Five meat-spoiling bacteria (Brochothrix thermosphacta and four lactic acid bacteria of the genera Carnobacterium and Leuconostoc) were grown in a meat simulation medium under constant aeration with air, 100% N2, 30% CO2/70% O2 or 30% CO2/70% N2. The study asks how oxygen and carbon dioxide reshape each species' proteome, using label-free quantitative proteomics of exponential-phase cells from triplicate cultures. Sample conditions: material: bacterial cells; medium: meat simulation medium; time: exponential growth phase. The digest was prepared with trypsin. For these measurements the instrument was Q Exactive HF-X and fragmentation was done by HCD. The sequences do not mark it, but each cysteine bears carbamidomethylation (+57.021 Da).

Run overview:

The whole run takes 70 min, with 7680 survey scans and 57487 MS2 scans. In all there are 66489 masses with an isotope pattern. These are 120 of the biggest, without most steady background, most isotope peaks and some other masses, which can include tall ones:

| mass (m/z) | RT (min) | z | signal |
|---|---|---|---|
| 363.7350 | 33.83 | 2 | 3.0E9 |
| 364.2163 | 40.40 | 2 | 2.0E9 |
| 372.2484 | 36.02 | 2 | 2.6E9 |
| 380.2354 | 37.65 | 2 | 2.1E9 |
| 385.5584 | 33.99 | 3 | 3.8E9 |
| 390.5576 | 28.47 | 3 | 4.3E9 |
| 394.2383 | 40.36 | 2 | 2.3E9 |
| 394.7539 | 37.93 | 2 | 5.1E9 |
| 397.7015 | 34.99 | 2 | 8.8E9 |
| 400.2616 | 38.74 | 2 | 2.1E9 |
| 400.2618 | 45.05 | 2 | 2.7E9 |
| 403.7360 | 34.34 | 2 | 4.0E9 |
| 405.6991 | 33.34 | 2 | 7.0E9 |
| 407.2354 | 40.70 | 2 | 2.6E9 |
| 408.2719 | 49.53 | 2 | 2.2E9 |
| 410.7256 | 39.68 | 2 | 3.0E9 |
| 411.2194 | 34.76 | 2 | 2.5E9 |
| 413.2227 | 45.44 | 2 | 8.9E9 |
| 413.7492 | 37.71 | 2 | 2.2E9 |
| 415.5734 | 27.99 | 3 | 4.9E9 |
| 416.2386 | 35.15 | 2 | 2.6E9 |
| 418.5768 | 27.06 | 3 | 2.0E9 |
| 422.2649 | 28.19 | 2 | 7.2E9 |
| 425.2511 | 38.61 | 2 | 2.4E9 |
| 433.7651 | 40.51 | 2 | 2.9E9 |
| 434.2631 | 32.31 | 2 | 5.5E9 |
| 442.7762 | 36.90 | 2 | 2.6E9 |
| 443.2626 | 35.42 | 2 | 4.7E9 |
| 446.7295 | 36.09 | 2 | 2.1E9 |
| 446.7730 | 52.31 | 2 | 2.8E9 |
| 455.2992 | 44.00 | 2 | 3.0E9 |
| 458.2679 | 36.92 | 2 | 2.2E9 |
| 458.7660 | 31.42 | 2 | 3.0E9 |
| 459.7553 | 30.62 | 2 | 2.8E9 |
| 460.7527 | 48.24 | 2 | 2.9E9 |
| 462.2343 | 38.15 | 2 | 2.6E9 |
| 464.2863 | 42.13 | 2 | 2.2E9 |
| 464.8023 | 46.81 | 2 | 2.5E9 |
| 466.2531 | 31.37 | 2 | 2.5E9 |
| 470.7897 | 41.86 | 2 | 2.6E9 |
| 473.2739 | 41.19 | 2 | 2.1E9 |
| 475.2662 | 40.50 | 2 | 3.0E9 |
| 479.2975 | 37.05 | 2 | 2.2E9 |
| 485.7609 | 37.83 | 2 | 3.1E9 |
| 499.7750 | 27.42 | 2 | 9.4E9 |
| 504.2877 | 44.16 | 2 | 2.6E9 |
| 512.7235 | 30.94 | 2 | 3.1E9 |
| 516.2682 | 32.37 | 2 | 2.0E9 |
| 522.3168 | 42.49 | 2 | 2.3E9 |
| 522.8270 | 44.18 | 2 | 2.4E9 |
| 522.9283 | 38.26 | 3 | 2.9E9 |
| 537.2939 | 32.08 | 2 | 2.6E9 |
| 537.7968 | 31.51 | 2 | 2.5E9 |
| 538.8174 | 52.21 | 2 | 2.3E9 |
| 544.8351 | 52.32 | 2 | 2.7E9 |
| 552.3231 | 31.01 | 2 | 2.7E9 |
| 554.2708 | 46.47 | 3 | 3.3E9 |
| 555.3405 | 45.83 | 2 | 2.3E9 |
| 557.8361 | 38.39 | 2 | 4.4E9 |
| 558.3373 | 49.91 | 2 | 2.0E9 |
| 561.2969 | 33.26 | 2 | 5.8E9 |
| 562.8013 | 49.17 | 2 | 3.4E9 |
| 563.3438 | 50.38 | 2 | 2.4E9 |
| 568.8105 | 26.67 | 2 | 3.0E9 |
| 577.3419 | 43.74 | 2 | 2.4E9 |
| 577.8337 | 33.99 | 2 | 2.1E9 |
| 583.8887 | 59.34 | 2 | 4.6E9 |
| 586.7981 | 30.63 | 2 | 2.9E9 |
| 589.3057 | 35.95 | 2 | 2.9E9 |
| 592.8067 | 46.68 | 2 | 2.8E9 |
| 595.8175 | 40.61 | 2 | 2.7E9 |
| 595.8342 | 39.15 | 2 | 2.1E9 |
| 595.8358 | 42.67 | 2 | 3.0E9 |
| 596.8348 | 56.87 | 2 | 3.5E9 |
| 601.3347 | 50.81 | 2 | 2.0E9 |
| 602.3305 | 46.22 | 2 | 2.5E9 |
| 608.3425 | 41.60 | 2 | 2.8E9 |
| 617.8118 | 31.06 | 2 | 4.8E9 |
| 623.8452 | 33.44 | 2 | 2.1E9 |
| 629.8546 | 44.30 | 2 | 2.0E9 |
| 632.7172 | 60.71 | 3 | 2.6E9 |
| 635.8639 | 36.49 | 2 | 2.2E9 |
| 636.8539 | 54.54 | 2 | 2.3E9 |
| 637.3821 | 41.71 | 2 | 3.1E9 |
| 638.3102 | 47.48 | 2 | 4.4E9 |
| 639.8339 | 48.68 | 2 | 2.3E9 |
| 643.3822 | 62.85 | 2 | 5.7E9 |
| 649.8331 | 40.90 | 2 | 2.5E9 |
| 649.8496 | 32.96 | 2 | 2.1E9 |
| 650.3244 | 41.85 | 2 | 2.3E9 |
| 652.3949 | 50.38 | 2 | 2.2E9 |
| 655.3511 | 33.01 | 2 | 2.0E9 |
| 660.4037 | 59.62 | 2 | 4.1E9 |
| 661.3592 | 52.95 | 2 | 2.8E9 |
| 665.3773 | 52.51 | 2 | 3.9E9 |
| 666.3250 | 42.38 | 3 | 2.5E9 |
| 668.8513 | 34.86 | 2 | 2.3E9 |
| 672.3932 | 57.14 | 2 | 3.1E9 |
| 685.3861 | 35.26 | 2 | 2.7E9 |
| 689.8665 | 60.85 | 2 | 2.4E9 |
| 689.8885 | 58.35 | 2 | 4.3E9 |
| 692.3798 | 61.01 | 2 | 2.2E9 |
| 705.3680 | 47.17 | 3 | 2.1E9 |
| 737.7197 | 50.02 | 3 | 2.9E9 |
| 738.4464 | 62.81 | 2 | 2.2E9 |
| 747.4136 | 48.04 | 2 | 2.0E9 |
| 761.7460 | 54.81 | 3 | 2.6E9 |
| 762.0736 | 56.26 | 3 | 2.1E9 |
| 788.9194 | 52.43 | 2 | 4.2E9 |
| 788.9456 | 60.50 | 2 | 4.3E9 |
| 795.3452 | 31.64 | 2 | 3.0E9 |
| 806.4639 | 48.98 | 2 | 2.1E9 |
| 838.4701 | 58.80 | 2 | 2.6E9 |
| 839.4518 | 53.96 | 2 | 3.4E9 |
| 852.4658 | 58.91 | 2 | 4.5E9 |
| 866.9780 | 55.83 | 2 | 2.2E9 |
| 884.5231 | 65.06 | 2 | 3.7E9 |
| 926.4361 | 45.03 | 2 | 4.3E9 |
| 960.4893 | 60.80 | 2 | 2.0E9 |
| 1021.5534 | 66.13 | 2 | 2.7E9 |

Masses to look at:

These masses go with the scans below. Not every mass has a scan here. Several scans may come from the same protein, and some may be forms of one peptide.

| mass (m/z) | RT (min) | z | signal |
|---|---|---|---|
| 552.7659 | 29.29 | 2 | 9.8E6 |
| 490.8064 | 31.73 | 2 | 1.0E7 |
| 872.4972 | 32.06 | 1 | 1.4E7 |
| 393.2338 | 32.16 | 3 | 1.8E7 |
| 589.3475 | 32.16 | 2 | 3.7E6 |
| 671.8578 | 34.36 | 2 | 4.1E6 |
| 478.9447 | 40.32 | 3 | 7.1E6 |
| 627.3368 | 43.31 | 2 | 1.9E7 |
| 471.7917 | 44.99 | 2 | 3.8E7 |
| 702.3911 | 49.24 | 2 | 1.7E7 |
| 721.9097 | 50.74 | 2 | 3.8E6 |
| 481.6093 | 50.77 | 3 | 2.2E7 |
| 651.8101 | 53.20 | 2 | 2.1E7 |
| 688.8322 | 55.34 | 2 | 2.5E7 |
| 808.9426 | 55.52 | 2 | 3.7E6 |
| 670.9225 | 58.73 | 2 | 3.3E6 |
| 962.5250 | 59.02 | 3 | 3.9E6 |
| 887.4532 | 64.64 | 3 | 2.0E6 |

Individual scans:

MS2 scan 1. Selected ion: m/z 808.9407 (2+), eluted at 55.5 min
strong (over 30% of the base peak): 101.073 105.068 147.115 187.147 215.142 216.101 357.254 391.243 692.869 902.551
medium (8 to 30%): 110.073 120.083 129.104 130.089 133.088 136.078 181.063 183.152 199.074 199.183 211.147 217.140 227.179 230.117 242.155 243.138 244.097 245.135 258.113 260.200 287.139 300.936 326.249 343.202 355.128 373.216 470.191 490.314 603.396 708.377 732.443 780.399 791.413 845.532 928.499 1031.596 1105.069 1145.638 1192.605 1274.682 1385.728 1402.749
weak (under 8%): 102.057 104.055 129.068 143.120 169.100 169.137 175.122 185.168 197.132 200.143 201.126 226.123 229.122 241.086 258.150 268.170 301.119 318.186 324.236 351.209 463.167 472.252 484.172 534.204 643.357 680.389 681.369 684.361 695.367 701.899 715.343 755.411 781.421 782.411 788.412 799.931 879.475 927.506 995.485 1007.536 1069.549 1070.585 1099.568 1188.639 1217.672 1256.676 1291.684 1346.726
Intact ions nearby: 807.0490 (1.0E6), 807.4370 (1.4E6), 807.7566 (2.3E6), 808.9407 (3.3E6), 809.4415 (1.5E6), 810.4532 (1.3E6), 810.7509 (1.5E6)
Potential peptides:
1. TLQENEGIELVMIK, 0.99
Annotated peaks:
m/z 101.07: immonium Q
m/z 102.06: immonium E
m/z 104.06: immonium M
m/z 129.10: y1-H2O+
m/z 130.09: y1-NH3+
m/z 147.12: y1+
m/z 187.15: a2+
m/z 197.13: b2-H2O+
m/z 215.14: b2+
m/z 260.20: y2+
m/z 301.12: NEG internal
m/z 343.20: b3+
m/z 391.24: y3+
m/z 472.25: b4+
m/z 490.31: y4+
m/z 603.40: y5+
m/z 692.87: y12-H2O++
m/z 715.34: b6+
m/z 732.44: y6+
m/z 799.93: prec-H2O++
m/z 845.53: y7+
m/z 902.55: y8+
m/z 1031.60: y9+
m/z 1145.64: y10+
m/z 1256.68: y11-H2O+
m/z 1274.68: y11+
m/z 1385.73: y12-NH3+
m/z 1402.75: y12+

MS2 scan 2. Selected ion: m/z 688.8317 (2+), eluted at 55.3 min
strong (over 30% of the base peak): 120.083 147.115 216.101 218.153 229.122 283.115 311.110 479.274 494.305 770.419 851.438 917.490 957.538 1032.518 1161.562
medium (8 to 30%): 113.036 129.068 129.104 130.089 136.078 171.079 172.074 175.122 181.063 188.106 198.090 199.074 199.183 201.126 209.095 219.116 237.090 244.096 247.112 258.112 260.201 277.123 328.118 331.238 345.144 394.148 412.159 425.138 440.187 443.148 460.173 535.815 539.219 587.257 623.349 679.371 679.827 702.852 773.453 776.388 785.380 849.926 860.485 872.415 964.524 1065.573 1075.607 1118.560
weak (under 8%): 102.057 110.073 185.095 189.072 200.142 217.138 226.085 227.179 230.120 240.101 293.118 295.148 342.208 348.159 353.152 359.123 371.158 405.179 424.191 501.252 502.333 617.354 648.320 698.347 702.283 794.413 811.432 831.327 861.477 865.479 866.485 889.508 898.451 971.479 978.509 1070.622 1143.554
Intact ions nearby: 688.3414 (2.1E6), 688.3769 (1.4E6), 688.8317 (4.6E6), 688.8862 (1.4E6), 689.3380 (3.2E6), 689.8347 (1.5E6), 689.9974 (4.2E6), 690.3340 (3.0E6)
Potential peptides:
1. TNEDFFEYIAK, 0.99
Annotated peaks:
m/z 102.06: immonium E
m/z 120.08: immonium F
m/z 129.10: y1-H2O+
m/z 130.09: y1-NH3+
m/z 136.08: immonium Y
m/z 147.12: y1+
m/z 188.11: a2+
m/z 198.09: b2-H2O+
m/z 199.07: b2-NH3+
m/z 200.14: y2-H2O+
m/z 201.13: y2-NH3+
m/z 216.10: b2+
m/z 218.15: y2+
m/z 328.12: b3-NH3+
m/z 331.24: y3+
m/z 345.14: b3+
m/z 359.12: NED internal
m/z 424.19: FFE internal
m/z 440.19: FEY internal
m/z 443.15: b4-NH3+
m/z 460.17: b4+
m/z 494.31: y4+
m/z 539.22: EDFF internal
m/z 587.26: FFEY internal
m/z 623.35: y5+
m/z 679.83: prec-H2O++
m/z 770.42: y6+
m/z 917.49: y7+
m/z 1032.52: y8+
m/z 1143.55: y9-H2O+
m/z 1161.56: y9+
Likely co-fragmented peptide: M[Oxidation]YTIGDYLLDR (2+), giving y1+ 175.12, b2+ 311.11, b3+ 412.16, y6+ 794.41, y7+ 851.44, y8+ 964.52, y9+ 1065.57

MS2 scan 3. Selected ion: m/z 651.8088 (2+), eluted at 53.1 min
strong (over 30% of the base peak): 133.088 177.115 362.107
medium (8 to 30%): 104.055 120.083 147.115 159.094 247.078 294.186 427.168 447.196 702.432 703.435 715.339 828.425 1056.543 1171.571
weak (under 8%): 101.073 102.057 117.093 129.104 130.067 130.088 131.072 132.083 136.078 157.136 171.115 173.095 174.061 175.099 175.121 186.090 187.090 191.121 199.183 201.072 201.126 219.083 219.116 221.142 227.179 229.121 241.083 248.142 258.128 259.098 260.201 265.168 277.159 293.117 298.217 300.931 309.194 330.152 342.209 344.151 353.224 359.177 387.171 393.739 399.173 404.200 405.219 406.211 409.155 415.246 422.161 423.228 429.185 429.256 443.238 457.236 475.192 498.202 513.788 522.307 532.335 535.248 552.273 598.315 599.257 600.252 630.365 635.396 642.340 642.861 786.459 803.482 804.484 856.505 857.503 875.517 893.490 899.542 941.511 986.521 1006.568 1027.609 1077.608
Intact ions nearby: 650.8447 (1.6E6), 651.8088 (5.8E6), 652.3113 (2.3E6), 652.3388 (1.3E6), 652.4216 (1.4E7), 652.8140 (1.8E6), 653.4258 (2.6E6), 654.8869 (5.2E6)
Potential peptides:
1. MDDIIYEEFK, 0.99
Annotated peaks:
m/z 102.06: immonium E
m/z 104.06: immonium M
m/z 120.08: immonium F
m/z 129.10: y1-H2O+
m/z 130.09: y1-NH3+
m/z 136.08: immonium Y
m/z 147.12: y1+
m/z 219.08: a2+
m/z 247.08: b2+
m/z 277.16: y2-NH3+
m/z 294.19: y2+
m/z 342.21: DII internal
m/z 344.15: DDI internal
m/z 362.11: b3+
m/z 405.22: y3-H2O+
m/z 422.16: YEE internal
m/z 423.23: y3+
m/z 447.20: a4+
m/z 457.24: DDII internal
m/z 475.19: b4+
m/z 535.25: y4-NH3+
m/z 552.27: y4+
m/z 715.34: y5+
m/z 828.43: y6+
m/z 941.51: y7+
m/z 1056.54: y8+
m/z 1171.57: y9+

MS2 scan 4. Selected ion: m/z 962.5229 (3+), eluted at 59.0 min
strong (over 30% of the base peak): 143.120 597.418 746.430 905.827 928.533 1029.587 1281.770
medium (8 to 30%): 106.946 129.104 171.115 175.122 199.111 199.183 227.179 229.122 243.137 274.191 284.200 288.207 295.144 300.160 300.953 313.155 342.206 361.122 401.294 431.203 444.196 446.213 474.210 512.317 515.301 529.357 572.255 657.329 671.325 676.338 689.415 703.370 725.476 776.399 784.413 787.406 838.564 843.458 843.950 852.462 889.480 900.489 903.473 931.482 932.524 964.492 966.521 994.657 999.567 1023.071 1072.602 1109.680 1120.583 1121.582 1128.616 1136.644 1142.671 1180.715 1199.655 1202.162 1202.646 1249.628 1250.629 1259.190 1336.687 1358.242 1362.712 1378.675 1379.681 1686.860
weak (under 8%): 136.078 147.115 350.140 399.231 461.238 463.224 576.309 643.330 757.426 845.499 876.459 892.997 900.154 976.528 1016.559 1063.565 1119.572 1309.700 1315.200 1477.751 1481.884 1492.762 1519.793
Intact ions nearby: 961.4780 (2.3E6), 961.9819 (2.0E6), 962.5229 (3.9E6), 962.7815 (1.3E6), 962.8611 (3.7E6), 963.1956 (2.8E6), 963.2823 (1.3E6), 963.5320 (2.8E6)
Potential peptides:
1. AVPTNMQVIFVGDKDQLPSVGPGQFLK, 0.99
Annotated peaks:
m/z 129.10: y1-H2O+
m/z 143.12: a2+
m/z 147.12: y1+
m/z 171.12: b2+
m/z 295.14: PTN-H2O internal
m/z 313.16: PTN internal
m/z 444.20: PTNM internal
m/z 515.30: y10++
m/z 572.26: PTNMQ internal
m/z 671.33: PTNMQV internal
m/z 689.42: y6+
m/z 746.43: y7+
m/z 757.43: y14++
m/z 843.46: y16++
m/z 845.50: y8+
m/z 893.00: y17++
m/z 905.83: y25+++
m/z 932.52: y9+
m/z 966.52: y18++
m/z 1023.07: y19++
m/z 1029.59: y10+
m/z 1072.60: y20++
m/z 1136.64: y21++
m/z 1142.67: y11+
m/z 1202.16: y22++
m/z 1259.19: y23++
m/z 1309.70: y24++
m/z 1358.24: y25++
Likely co-fragmented peptide: DLAMLEEGVSTVTADDVR (2+), giving y1+ 175.12, b2+ 229.12, y2+ 274.19, b3+ 300.16, b4+ 431.20, y6+ 676.34, y8+ 876.46, y11+ 1119.57

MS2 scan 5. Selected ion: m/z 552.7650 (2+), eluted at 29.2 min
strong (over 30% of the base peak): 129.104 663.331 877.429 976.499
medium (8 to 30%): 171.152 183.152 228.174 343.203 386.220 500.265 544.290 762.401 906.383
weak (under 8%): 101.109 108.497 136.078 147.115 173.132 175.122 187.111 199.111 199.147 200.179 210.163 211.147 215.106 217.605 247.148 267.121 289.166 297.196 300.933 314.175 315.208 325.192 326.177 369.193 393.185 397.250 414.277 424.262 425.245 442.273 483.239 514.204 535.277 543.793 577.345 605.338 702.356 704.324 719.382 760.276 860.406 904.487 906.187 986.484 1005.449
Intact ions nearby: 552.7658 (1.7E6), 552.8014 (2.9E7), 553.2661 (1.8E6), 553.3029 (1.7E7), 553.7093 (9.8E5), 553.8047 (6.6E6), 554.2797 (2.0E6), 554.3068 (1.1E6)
Potential peptides: none found

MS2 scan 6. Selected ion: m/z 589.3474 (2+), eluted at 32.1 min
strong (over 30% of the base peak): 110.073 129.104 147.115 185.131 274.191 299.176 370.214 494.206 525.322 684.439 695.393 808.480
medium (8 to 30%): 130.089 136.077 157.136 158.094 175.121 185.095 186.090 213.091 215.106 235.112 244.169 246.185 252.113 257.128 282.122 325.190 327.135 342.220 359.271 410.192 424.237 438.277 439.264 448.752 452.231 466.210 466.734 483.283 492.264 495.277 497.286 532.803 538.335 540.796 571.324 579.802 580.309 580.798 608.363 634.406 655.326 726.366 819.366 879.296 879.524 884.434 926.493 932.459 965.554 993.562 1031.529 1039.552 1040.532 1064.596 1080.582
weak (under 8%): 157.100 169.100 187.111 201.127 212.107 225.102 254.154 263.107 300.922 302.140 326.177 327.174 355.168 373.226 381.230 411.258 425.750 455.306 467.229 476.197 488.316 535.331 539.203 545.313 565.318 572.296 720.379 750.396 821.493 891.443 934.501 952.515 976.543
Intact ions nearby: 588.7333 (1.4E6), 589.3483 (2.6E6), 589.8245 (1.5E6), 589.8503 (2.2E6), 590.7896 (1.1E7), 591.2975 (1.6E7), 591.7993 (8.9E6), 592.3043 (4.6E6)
Potential peptides:
1. IANAISINHPK, 0.99
Annotated peaks:
m/z 110.07: immonium H
m/z 129.10: y1-H2O+
m/z 130.09: y1-NH3+
m/z 147.12: y1+
m/z 157.14: a2+
m/z 185.13: b2+
m/z 244.17: y2+
m/z 257.13: ANA internal
m/z 299.18: b3+
m/z 342.22: a4+
m/z 370.21: b4+
m/z 381.23: y3+
m/z 452.23: SINH internal
m/z 495.28: y4+
m/z 497.29: y9++
m/z 532.80: y10++
m/z 608.36: y5+
m/z 695.39: y6+
m/z 808.48: y7+
m/z 879.52: y8+
m/z 976.54: y9-NH3+
m/z 993.56: y9+
m/z 1064.60: y10+

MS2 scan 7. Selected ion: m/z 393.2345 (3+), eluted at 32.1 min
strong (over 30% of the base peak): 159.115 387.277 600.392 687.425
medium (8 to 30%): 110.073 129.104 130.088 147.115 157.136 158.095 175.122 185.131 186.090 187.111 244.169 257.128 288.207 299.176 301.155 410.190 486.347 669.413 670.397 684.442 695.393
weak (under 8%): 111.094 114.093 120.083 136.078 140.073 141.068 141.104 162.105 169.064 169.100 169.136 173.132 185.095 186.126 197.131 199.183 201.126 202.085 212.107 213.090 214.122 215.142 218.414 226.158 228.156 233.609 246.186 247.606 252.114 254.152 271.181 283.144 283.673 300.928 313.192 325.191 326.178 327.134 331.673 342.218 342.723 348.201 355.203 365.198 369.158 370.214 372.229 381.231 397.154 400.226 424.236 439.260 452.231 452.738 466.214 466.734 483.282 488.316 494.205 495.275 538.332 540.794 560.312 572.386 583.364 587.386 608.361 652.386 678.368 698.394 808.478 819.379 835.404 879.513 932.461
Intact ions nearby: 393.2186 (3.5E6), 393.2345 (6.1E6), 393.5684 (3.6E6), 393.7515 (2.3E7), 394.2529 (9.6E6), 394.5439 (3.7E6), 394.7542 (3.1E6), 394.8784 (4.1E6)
The same neutral mass as scan 6, in a different charge state and at about the same time. Recurring here: that scan's y1+, y2+, y3+, y4+, y5+, y6+, y7+ and y8+.
Potential peptides:
1. IANAISINHPK, 0.99
Annotated peaks:
m/z 110.07: immonium H
m/z 129.10: y1-H2O+
m/z 130.09: y1-NH3+
m/z 147.12: y1+
m/z 157.14: a2+
m/z 185.13: b2+
m/z 226.16: y2-H2O+
m/z 244.17: y2+
m/z 271.18: a3+
m/z 299.18: b3+
m/z 342.22: a4+
m/z 348.20: y6++
m/z 370.21: b4+
m/z 381.23: y3+
m/z 495.28: y4+
m/z 608.36: y5+
m/z 678.37: y6-NH3+
m/z 695.39: y6+
m/z 808.48: y7+
m/z 879.51: y8+
Likely co-fragmented peptide: VSNVVIR (2+), giving y1+ 175.12, b2+ 187.11, y2+ 288.21, b3+ 301.16, y3+ 387.28, b4+ 400.23, y4+ 486.35, y5+ 600.39, y6+ 687.43

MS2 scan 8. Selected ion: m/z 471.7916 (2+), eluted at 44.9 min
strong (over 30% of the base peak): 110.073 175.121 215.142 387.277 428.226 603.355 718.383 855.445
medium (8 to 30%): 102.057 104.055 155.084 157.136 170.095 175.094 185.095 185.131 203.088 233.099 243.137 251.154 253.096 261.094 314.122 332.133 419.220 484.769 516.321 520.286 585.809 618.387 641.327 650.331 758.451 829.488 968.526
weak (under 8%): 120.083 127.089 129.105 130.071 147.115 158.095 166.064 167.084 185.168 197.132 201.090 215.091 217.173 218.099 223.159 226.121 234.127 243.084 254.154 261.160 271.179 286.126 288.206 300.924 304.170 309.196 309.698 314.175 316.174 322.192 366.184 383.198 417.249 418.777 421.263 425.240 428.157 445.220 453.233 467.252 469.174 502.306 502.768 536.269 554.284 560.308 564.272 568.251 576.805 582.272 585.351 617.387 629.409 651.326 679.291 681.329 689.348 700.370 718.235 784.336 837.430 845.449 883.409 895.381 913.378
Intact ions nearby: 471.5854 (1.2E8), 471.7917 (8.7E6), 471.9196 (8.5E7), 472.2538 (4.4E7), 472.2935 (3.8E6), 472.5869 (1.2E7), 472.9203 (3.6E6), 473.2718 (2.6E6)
Potential peptides:
1. IAELVLER, 0.85
2. none of these, 0.15
Annotated peaks:
m/z 102.06: immonium E
m/z 157.14: a2+
m/z 158.10: y1-NH3+
m/z 175.12: y1+
m/z 185.13: b2+
m/z 314.18: b3+
m/z 417.25: y3+
m/z 516.32: y4+
m/z 629.41: y5+
m/z 758.45: y6+
m/z 829.49: y7+
Likely co-fragmented peptide: IEMALHDTDVLR (3+), giving b2+ 243.14, y2+ 288.21, y3+ 387.28, b4+ 445.22, y4+ 502.31, y5+ 603.36, y6+ 718.38, y7+ 855.45, y8+ 968.53

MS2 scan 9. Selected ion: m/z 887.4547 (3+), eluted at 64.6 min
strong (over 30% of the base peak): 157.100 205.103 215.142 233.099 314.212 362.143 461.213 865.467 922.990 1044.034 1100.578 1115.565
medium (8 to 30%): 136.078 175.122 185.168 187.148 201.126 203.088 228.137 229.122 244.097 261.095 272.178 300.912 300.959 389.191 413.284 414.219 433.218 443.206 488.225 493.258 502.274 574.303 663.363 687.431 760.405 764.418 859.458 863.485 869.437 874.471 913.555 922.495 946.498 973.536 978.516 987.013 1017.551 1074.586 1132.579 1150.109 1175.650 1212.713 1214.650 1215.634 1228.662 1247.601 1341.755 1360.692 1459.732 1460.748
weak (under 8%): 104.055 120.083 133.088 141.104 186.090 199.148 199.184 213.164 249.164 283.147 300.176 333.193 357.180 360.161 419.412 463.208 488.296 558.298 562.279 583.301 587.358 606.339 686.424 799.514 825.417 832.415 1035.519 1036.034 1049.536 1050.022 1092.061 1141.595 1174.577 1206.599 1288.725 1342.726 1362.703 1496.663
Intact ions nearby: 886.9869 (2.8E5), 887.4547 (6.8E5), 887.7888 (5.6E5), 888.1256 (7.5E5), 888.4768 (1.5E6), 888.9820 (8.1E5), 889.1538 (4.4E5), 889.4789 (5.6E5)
Potential peptides:
1. TMEVINENPYQLIHDVTGIGFNR, 0.99
Annotated peaks:
m/z 104.06: immonium M
m/z 120.08: immonium F
m/z 136.08: immonium Y
m/z 175.12: y1+
m/z 185.17: VI-CO internal
m/z 201.13: VT internal
m/z 205.10: a2+
m/z 213.16: VI internal
m/z 228.14: IN internal
m/z 229.12: EV internal
m/z 233.10: b2+
m/z 244.10: NE internal
m/z 261.10: ME internal
m/z 357.18: INE internal
m/z 360.16: MEV internal
m/z 362.14: b3+
m/z 433.22: a4+
m/z 443.21: b4-H2O+
m/z 461.21: b4+
m/z 493.26: y4+
m/z 502.27: PYQL internal
m/z 574.30: b5+
m/z 606.34: y5+
m/z 663.36: y6+
m/z 764.42: y7+
m/z 863.49: y8+
m/z 865.47: y15++
m/z 922.50: y16++
m/z 922.99: y16++ 13C
m/z 978.52: y9+
m/z 987.01: y17++
m/z 1035.52: y18-NH3++
m/z 1044.03: y18++
m/z 1092.06: y19-NH3++
m/z 1100.58: y19++
m/z 1115.57: y10+
m/z 1141.60: y20-NH3++
m/z 1150.11: y20++
m/z 1228.66: y11+
m/z 1341.76: y12+

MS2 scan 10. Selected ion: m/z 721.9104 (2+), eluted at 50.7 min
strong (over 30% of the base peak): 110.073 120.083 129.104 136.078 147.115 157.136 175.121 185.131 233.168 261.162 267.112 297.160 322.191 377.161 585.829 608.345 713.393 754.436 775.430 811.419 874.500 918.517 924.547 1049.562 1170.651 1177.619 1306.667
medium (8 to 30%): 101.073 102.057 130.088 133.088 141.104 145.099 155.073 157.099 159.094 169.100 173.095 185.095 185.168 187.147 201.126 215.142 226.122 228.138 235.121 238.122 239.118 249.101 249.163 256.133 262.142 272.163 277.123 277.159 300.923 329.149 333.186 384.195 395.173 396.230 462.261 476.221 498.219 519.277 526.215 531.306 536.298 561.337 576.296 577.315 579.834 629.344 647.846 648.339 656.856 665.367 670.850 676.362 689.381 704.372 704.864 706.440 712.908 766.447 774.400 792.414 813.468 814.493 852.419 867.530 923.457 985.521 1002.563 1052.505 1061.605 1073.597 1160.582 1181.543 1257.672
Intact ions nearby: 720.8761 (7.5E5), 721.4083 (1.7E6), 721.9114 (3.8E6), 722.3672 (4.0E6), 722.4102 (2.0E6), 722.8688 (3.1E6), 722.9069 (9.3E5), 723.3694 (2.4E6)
Potential peptides:
1. LNGPHGIGFLYVR, 0.99
Annotated peaks:
m/z 110.07: immonium H
m/z 120.08: immonium F
m/z 136.08: immonium Y
m/z 175.12: y1+
m/z 228.14: b2+
m/z 519.28: b5+
m/z 531.31: y9++
m/z 576.30: b6+
m/z 579.83: y10++
m/z 608.35: y11++
m/z 656.86: y12-NH3++
m/z 665.37: y12++
m/z 689.38: b7+
m/z 712.91: prec-H2O++
m/z 713.39: prec-NH3++
m/z 754.44: y6+
m/z 867.53: y7+
m/z 924.55: y8+
m/z 1061.61: y9+

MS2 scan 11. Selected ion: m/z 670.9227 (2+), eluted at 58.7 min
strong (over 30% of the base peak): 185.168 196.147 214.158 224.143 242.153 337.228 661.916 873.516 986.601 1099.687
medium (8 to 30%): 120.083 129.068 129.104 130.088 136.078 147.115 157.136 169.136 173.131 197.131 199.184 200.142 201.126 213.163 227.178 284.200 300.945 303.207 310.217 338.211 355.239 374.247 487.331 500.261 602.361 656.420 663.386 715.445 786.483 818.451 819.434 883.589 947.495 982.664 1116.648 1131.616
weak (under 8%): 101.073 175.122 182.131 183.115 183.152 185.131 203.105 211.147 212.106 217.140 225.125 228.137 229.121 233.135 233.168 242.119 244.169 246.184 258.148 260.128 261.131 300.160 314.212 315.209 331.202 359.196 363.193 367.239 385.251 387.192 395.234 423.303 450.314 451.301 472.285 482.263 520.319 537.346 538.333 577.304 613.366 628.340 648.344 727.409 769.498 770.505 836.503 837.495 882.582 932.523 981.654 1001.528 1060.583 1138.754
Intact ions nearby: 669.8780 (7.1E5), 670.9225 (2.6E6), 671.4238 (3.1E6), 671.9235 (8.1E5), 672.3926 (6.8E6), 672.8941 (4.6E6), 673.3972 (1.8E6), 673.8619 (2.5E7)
Potential peptides:
1. QIIISALDIAGVK, 0.99
Annotated peaks:
m/z 101.07: a1+
m/z 129.07: AG internal
m/z 129.10: y1-H2O+
m/z 130.09: y1-NH3+
m/z 147.12: y1+
m/z 157.14: AL-CO internal
m/z 173.13: IS-CO internal
m/z 183.12: IS-H2O internal
m/z 185.13: AL internal
m/z 199.18: II-CO internal
m/z 201.13: IS internal
m/z 214.16: a2+
m/z 224.14: b2-H2O+
m/z 225.13: b2-NH3+
m/z 227.18: II internal
m/z 228.14: AGV internal
m/z 229.12: LD internal
m/z 242.15: b2+
m/z 246.18: y2+
m/z 300.16: ALD internal
m/z 303.21: y3+
m/z 314.21: IIS internal
m/z 337.23: b3-H2O+
m/z 338.21: b3-NH3+
m/z 355.24: b3+
m/z 374.25: y4+
m/z 385.25: IISA internal
m/z 387.19: SALD internal
m/z 450.31: b4-H2O+
m/z 451.30: b4-NH3+
m/z 487.33: y5+
m/z 537.35: b5-H2O+
m/z 538.33: b5-NH3+
m/z 602.36: y6+
m/z 661.92: prec-H2O++
m/z 715.45: y7+
m/z 786.48: y8+
m/z 836.50: b8-H2O+
m/z 873.52: y9+
m/z 986.60: y10+
m/z 1099.69: y11+

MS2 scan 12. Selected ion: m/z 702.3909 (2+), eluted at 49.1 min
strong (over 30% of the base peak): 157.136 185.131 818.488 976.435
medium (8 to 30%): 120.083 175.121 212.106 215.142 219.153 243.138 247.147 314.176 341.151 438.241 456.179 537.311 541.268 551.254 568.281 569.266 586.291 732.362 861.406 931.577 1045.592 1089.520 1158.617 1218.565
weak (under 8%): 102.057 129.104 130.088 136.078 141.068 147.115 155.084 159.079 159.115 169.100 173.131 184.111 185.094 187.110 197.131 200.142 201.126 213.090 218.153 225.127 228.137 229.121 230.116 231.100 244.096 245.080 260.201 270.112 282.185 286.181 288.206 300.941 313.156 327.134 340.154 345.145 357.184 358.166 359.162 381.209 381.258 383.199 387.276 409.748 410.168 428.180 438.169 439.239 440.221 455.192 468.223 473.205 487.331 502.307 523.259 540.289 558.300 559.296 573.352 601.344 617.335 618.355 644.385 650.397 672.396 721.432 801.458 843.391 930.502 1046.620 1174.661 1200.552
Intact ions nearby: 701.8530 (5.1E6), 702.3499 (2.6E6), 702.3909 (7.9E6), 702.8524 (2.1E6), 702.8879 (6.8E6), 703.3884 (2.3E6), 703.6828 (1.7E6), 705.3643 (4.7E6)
Potential peptides:
1. AGTENLPAIVGYAK, 0.99
Annotated peaks:
m/z 102.06: immonium E
m/z 129.10: y1-H2O+
m/z 130.09: y1-NH3+
m/z 136.08: immonium Y
m/z 147.12: y1+
m/z 200.14: y2-H2O+
m/z 201.13: y2-NH3+
m/z 212.11: b3-H2O+
m/z 218.15: y2+
m/z 230.12: b3+
m/z 282.19: LPA internal
m/z 327.13: TEN-H2O internal
m/z 341.15: b4-H2O+
m/z 345.15: TEN internal
m/z 357.18: ENL internal
m/z 359.16: b4+
m/z 381.26: PAIV internal
m/z 409.75: y8++
m/z 438.24: y4+
m/z 455.19: b5-H2O+
m/z 456.18: b5-NH3+
m/z 473.21: b5+
m/z 537.31: y5+
m/z 558.30: a6+
m/z 568.28: b6-H2O+
m/z 569.27: b6-NH3+
m/z 586.29: b6+
m/z 601.34: PAIVGY internal
m/z 650.40: y6+
m/z 721.43: y7+
m/z 801.46: y8-NH3+
m/z 818.49: y8+
m/z 931.58: y9+
m/z 1174.66: y11+
Likely co-fragmented peptide: ALELDEDDDVLR (2+), giving y1+ 175.12, b2+ 185.13, y2+ 288.21, b3+ 314.18, y3+ 387.28, y4+ 502.31, y5+ 617.34, y6+ 732.36, y7+ 861.41, y8+ 976.44, y9+ 1089.52, y10+ 1218.57

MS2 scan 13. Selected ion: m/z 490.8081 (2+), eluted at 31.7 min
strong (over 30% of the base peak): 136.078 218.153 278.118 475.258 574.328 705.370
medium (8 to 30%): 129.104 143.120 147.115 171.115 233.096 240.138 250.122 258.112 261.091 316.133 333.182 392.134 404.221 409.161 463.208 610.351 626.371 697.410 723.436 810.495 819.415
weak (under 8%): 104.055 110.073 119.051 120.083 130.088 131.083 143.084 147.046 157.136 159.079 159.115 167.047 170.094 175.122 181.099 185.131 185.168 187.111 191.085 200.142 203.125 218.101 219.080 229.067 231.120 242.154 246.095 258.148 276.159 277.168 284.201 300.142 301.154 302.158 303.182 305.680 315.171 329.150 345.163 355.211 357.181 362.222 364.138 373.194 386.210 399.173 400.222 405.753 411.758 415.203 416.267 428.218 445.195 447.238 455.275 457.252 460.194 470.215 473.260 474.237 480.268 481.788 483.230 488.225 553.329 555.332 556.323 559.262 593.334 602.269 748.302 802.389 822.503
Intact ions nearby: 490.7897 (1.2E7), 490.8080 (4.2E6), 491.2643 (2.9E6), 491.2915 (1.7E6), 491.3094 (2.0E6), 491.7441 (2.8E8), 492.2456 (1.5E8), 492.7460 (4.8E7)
Potential peptides:
1. AVLAASIHAK, 0.90
Annotated peaks:
m/z 110.07: immonium H
m/z 129.10: y1-H2O+
m/z 130.09: y1-NH3+
m/z 143.12: a2+
m/z 147.12: y1+
m/z 171.12: b2+
m/z 200.14: y2-H2O+
m/z 218.15: y2+
m/z 284.20: b3+
m/z 355.21: y3+
m/z 405.75: y8++
m/z 555.33: y5+
m/z 626.37: y6+
m/z 697.41: y7+
m/z 810.50: y8+
Likely co-fragmented peptide: YNMVAADAK (2+), giving b2+ 278.12, y3+ 333.18, y4+ 404.22, b3+ 409.16, y5+ 475.26, y6+ 574.33, y7+ 705.37, y8+ 819.42

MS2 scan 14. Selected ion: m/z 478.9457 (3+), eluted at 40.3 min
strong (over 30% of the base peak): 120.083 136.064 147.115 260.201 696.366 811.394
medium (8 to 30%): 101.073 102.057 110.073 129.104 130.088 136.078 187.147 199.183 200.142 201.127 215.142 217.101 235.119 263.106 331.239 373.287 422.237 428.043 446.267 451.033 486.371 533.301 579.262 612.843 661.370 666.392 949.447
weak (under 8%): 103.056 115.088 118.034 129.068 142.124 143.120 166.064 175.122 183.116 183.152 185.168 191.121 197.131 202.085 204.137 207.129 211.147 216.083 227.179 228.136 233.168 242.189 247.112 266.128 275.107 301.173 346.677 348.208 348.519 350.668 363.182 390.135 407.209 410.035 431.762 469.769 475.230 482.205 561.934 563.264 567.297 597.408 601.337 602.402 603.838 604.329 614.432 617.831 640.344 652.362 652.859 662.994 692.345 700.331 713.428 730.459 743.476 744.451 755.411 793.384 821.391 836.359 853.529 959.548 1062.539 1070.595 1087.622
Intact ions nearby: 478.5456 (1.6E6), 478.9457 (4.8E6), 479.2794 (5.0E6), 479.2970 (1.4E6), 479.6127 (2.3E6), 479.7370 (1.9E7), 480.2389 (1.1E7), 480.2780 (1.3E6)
Potential peptides:
1. LPHQTDEQLLIK, 0.99
Annotated peaks:
m/z 101.07: immonium Q
m/z 102.06: immonium E
m/z 110.07: immonium H
m/z 129.10: y1-H2O+
m/z 130.09: y1-NH3+
m/z 147.12: y1+
m/z 183.15: a2+
m/z 187.15: y3++
m/z 211.15: b2+
m/z 242.19: y2-H2O+
m/z 260.20: y2+
m/z 346.68: b6++
m/z 348.21: b3+
m/z 363.18: PHQ internal
m/z 373.29: y3+
m/z 475.23: b8++
m/z 482.21: HQTD internal
m/z 486.37: y4+
m/z 579.26: PHQTD internal
m/z 597.41: y5-NH3+
m/z 603.84: y10-H2O++
m/z 604.33: y10-NH3++
m/z 612.84: y10++
m/z 614.43: y5+
m/z 652.36: y11-H2O++
m/z 652.86: y11-NH3++
m/z 661.37: y11++
m/z 692.35: b6+
m/z 743.48: y6+
m/z 821.39: b7+
m/z 949.45: b8+
m/z 959.55: y8+
m/z 1062.54: b9+
m/z 1070.60: y9-NH3+
m/z 1087.62: y9+

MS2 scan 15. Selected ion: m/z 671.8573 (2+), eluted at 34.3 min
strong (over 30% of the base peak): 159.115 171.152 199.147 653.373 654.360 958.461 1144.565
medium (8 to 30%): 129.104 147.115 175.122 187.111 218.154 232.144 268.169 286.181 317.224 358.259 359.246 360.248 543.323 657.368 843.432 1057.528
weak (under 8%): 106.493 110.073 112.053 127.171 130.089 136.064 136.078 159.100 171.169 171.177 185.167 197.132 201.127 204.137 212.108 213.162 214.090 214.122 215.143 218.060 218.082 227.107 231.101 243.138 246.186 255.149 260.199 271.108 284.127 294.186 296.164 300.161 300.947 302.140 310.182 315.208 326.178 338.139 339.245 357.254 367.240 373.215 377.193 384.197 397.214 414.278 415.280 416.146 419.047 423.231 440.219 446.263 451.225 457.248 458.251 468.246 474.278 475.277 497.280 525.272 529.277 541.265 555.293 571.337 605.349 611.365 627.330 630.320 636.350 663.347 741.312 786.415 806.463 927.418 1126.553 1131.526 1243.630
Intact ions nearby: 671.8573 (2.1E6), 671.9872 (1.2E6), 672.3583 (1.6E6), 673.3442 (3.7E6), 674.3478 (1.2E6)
Potential peptides:
1. VVSVN[Deamidated]GENPEVAK, 0.99
Annotated peaks:
m/z 129.10: y1-H2O+
m/z 130.09: y1-NH3+
m/z 147.12: y1+
m/z 159.12: VS-CO internal
m/z 171.15: a2+
m/z 187.11: VS internal
m/z 199.15: b2+
m/z 201.13: y2-NH3+
m/z 212.11: NP internal
m/z 218.15: y2+
m/z 227.11: PE internal
m/z 268.17: b3-H2O+
m/z 284.13: SVN[Deamidated]-H2O internal
m/z 286.18: b3+
m/z 300.16: EVA internal
m/z 302.14: SVN[Deamidated] internal
m/z 317.22: y3+
m/z 326.18: PEV internal
m/z 367.24: b4-H2O+
m/z 397.21: PEVA internal
m/z 416.15: N[Deamidated]GEN internal
m/z 440.22: NPEV internal
m/z 446.26: y4+
m/z 543.32: y5+
m/z 657.37: y6+
m/z 663.35: prec-NH3++
m/z 786.42: y7+
m/z 843.43: y8+
m/z 958.46: y9+
m/z 1057.53: y10+
m/z 1126.55: y11-H2O+
m/z 1144.57: y11+
m/z 1243.63: y12+

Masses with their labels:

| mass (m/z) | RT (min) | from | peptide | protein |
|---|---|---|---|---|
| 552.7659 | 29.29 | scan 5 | unlabelled | - |
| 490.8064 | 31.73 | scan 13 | AVLAASIHAK | cysteine desulfurase (A0A1D2JWW4) |
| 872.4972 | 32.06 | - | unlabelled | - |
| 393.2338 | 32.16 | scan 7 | IANAISINHPK | rho |
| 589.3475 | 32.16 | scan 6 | IANAISINHPK | rho |
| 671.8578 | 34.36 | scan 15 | VVSVN[Deamidated]GENPEVAK | rho |
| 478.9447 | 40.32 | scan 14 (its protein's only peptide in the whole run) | LPHQTDEQLLIK | Putative TetR family transcriptional regulator (A0A1D2LHV7) (rests on one peptide) |
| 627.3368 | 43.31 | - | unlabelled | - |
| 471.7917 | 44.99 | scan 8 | IAELVLER | rho |
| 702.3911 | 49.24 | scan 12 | AGTENLPAIVGYAK | cysteine desulfurase (A0A1D2JWW4) |
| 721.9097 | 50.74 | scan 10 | LNGPHGIGFLYVR | cysteine desulfurase (A0A1D2JWW4) |
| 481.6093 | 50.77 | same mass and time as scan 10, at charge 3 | LNGPHGIGFLYVR | cysteine desulfurase (A0A1D2JWW4) |
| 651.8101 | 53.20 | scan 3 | MDDIIYEEFK | rho |
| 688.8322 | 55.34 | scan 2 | TNEDFFEYIAK | rho |
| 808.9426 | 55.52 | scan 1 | TLQENEGIELVMIK | recD2 |
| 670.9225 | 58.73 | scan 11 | QIIISALDIAGVK | cysteine desulfurase (A0A1D2JWW4) |
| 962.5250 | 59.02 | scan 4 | AVPTNMQVIFVGDKDQLPSVGPGQFLK | recD2 |
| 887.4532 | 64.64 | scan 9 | TMEVINENPYQLIHDVTGIGFNR | recD2 |

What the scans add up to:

- Scans 1, 4 and 9: 3 peptides of ATP-dependent RecD2 DNA helicase (recD2, A0A1D2LFR3). These scans cover residues 155-168, 190-212 and 473-499 of its 792 residues.
- Scans 2, 3, 6, 7, 8 and 15: 5 peptides of Transcription termination factor Rho (rho, A0A1D2K5V7). These scans cover residues 118-130, 190-200, 241-248, 326-335 and 408-418 of its 424 residues.
- Scans 10, 11, 12 and 13: 4 peptides of cysteine desulfurase (CNY62_09945, A0A1D2JWW4). These scans cover residues 52-61, 203-215, 235-248 and 269-281 of its 380 residues.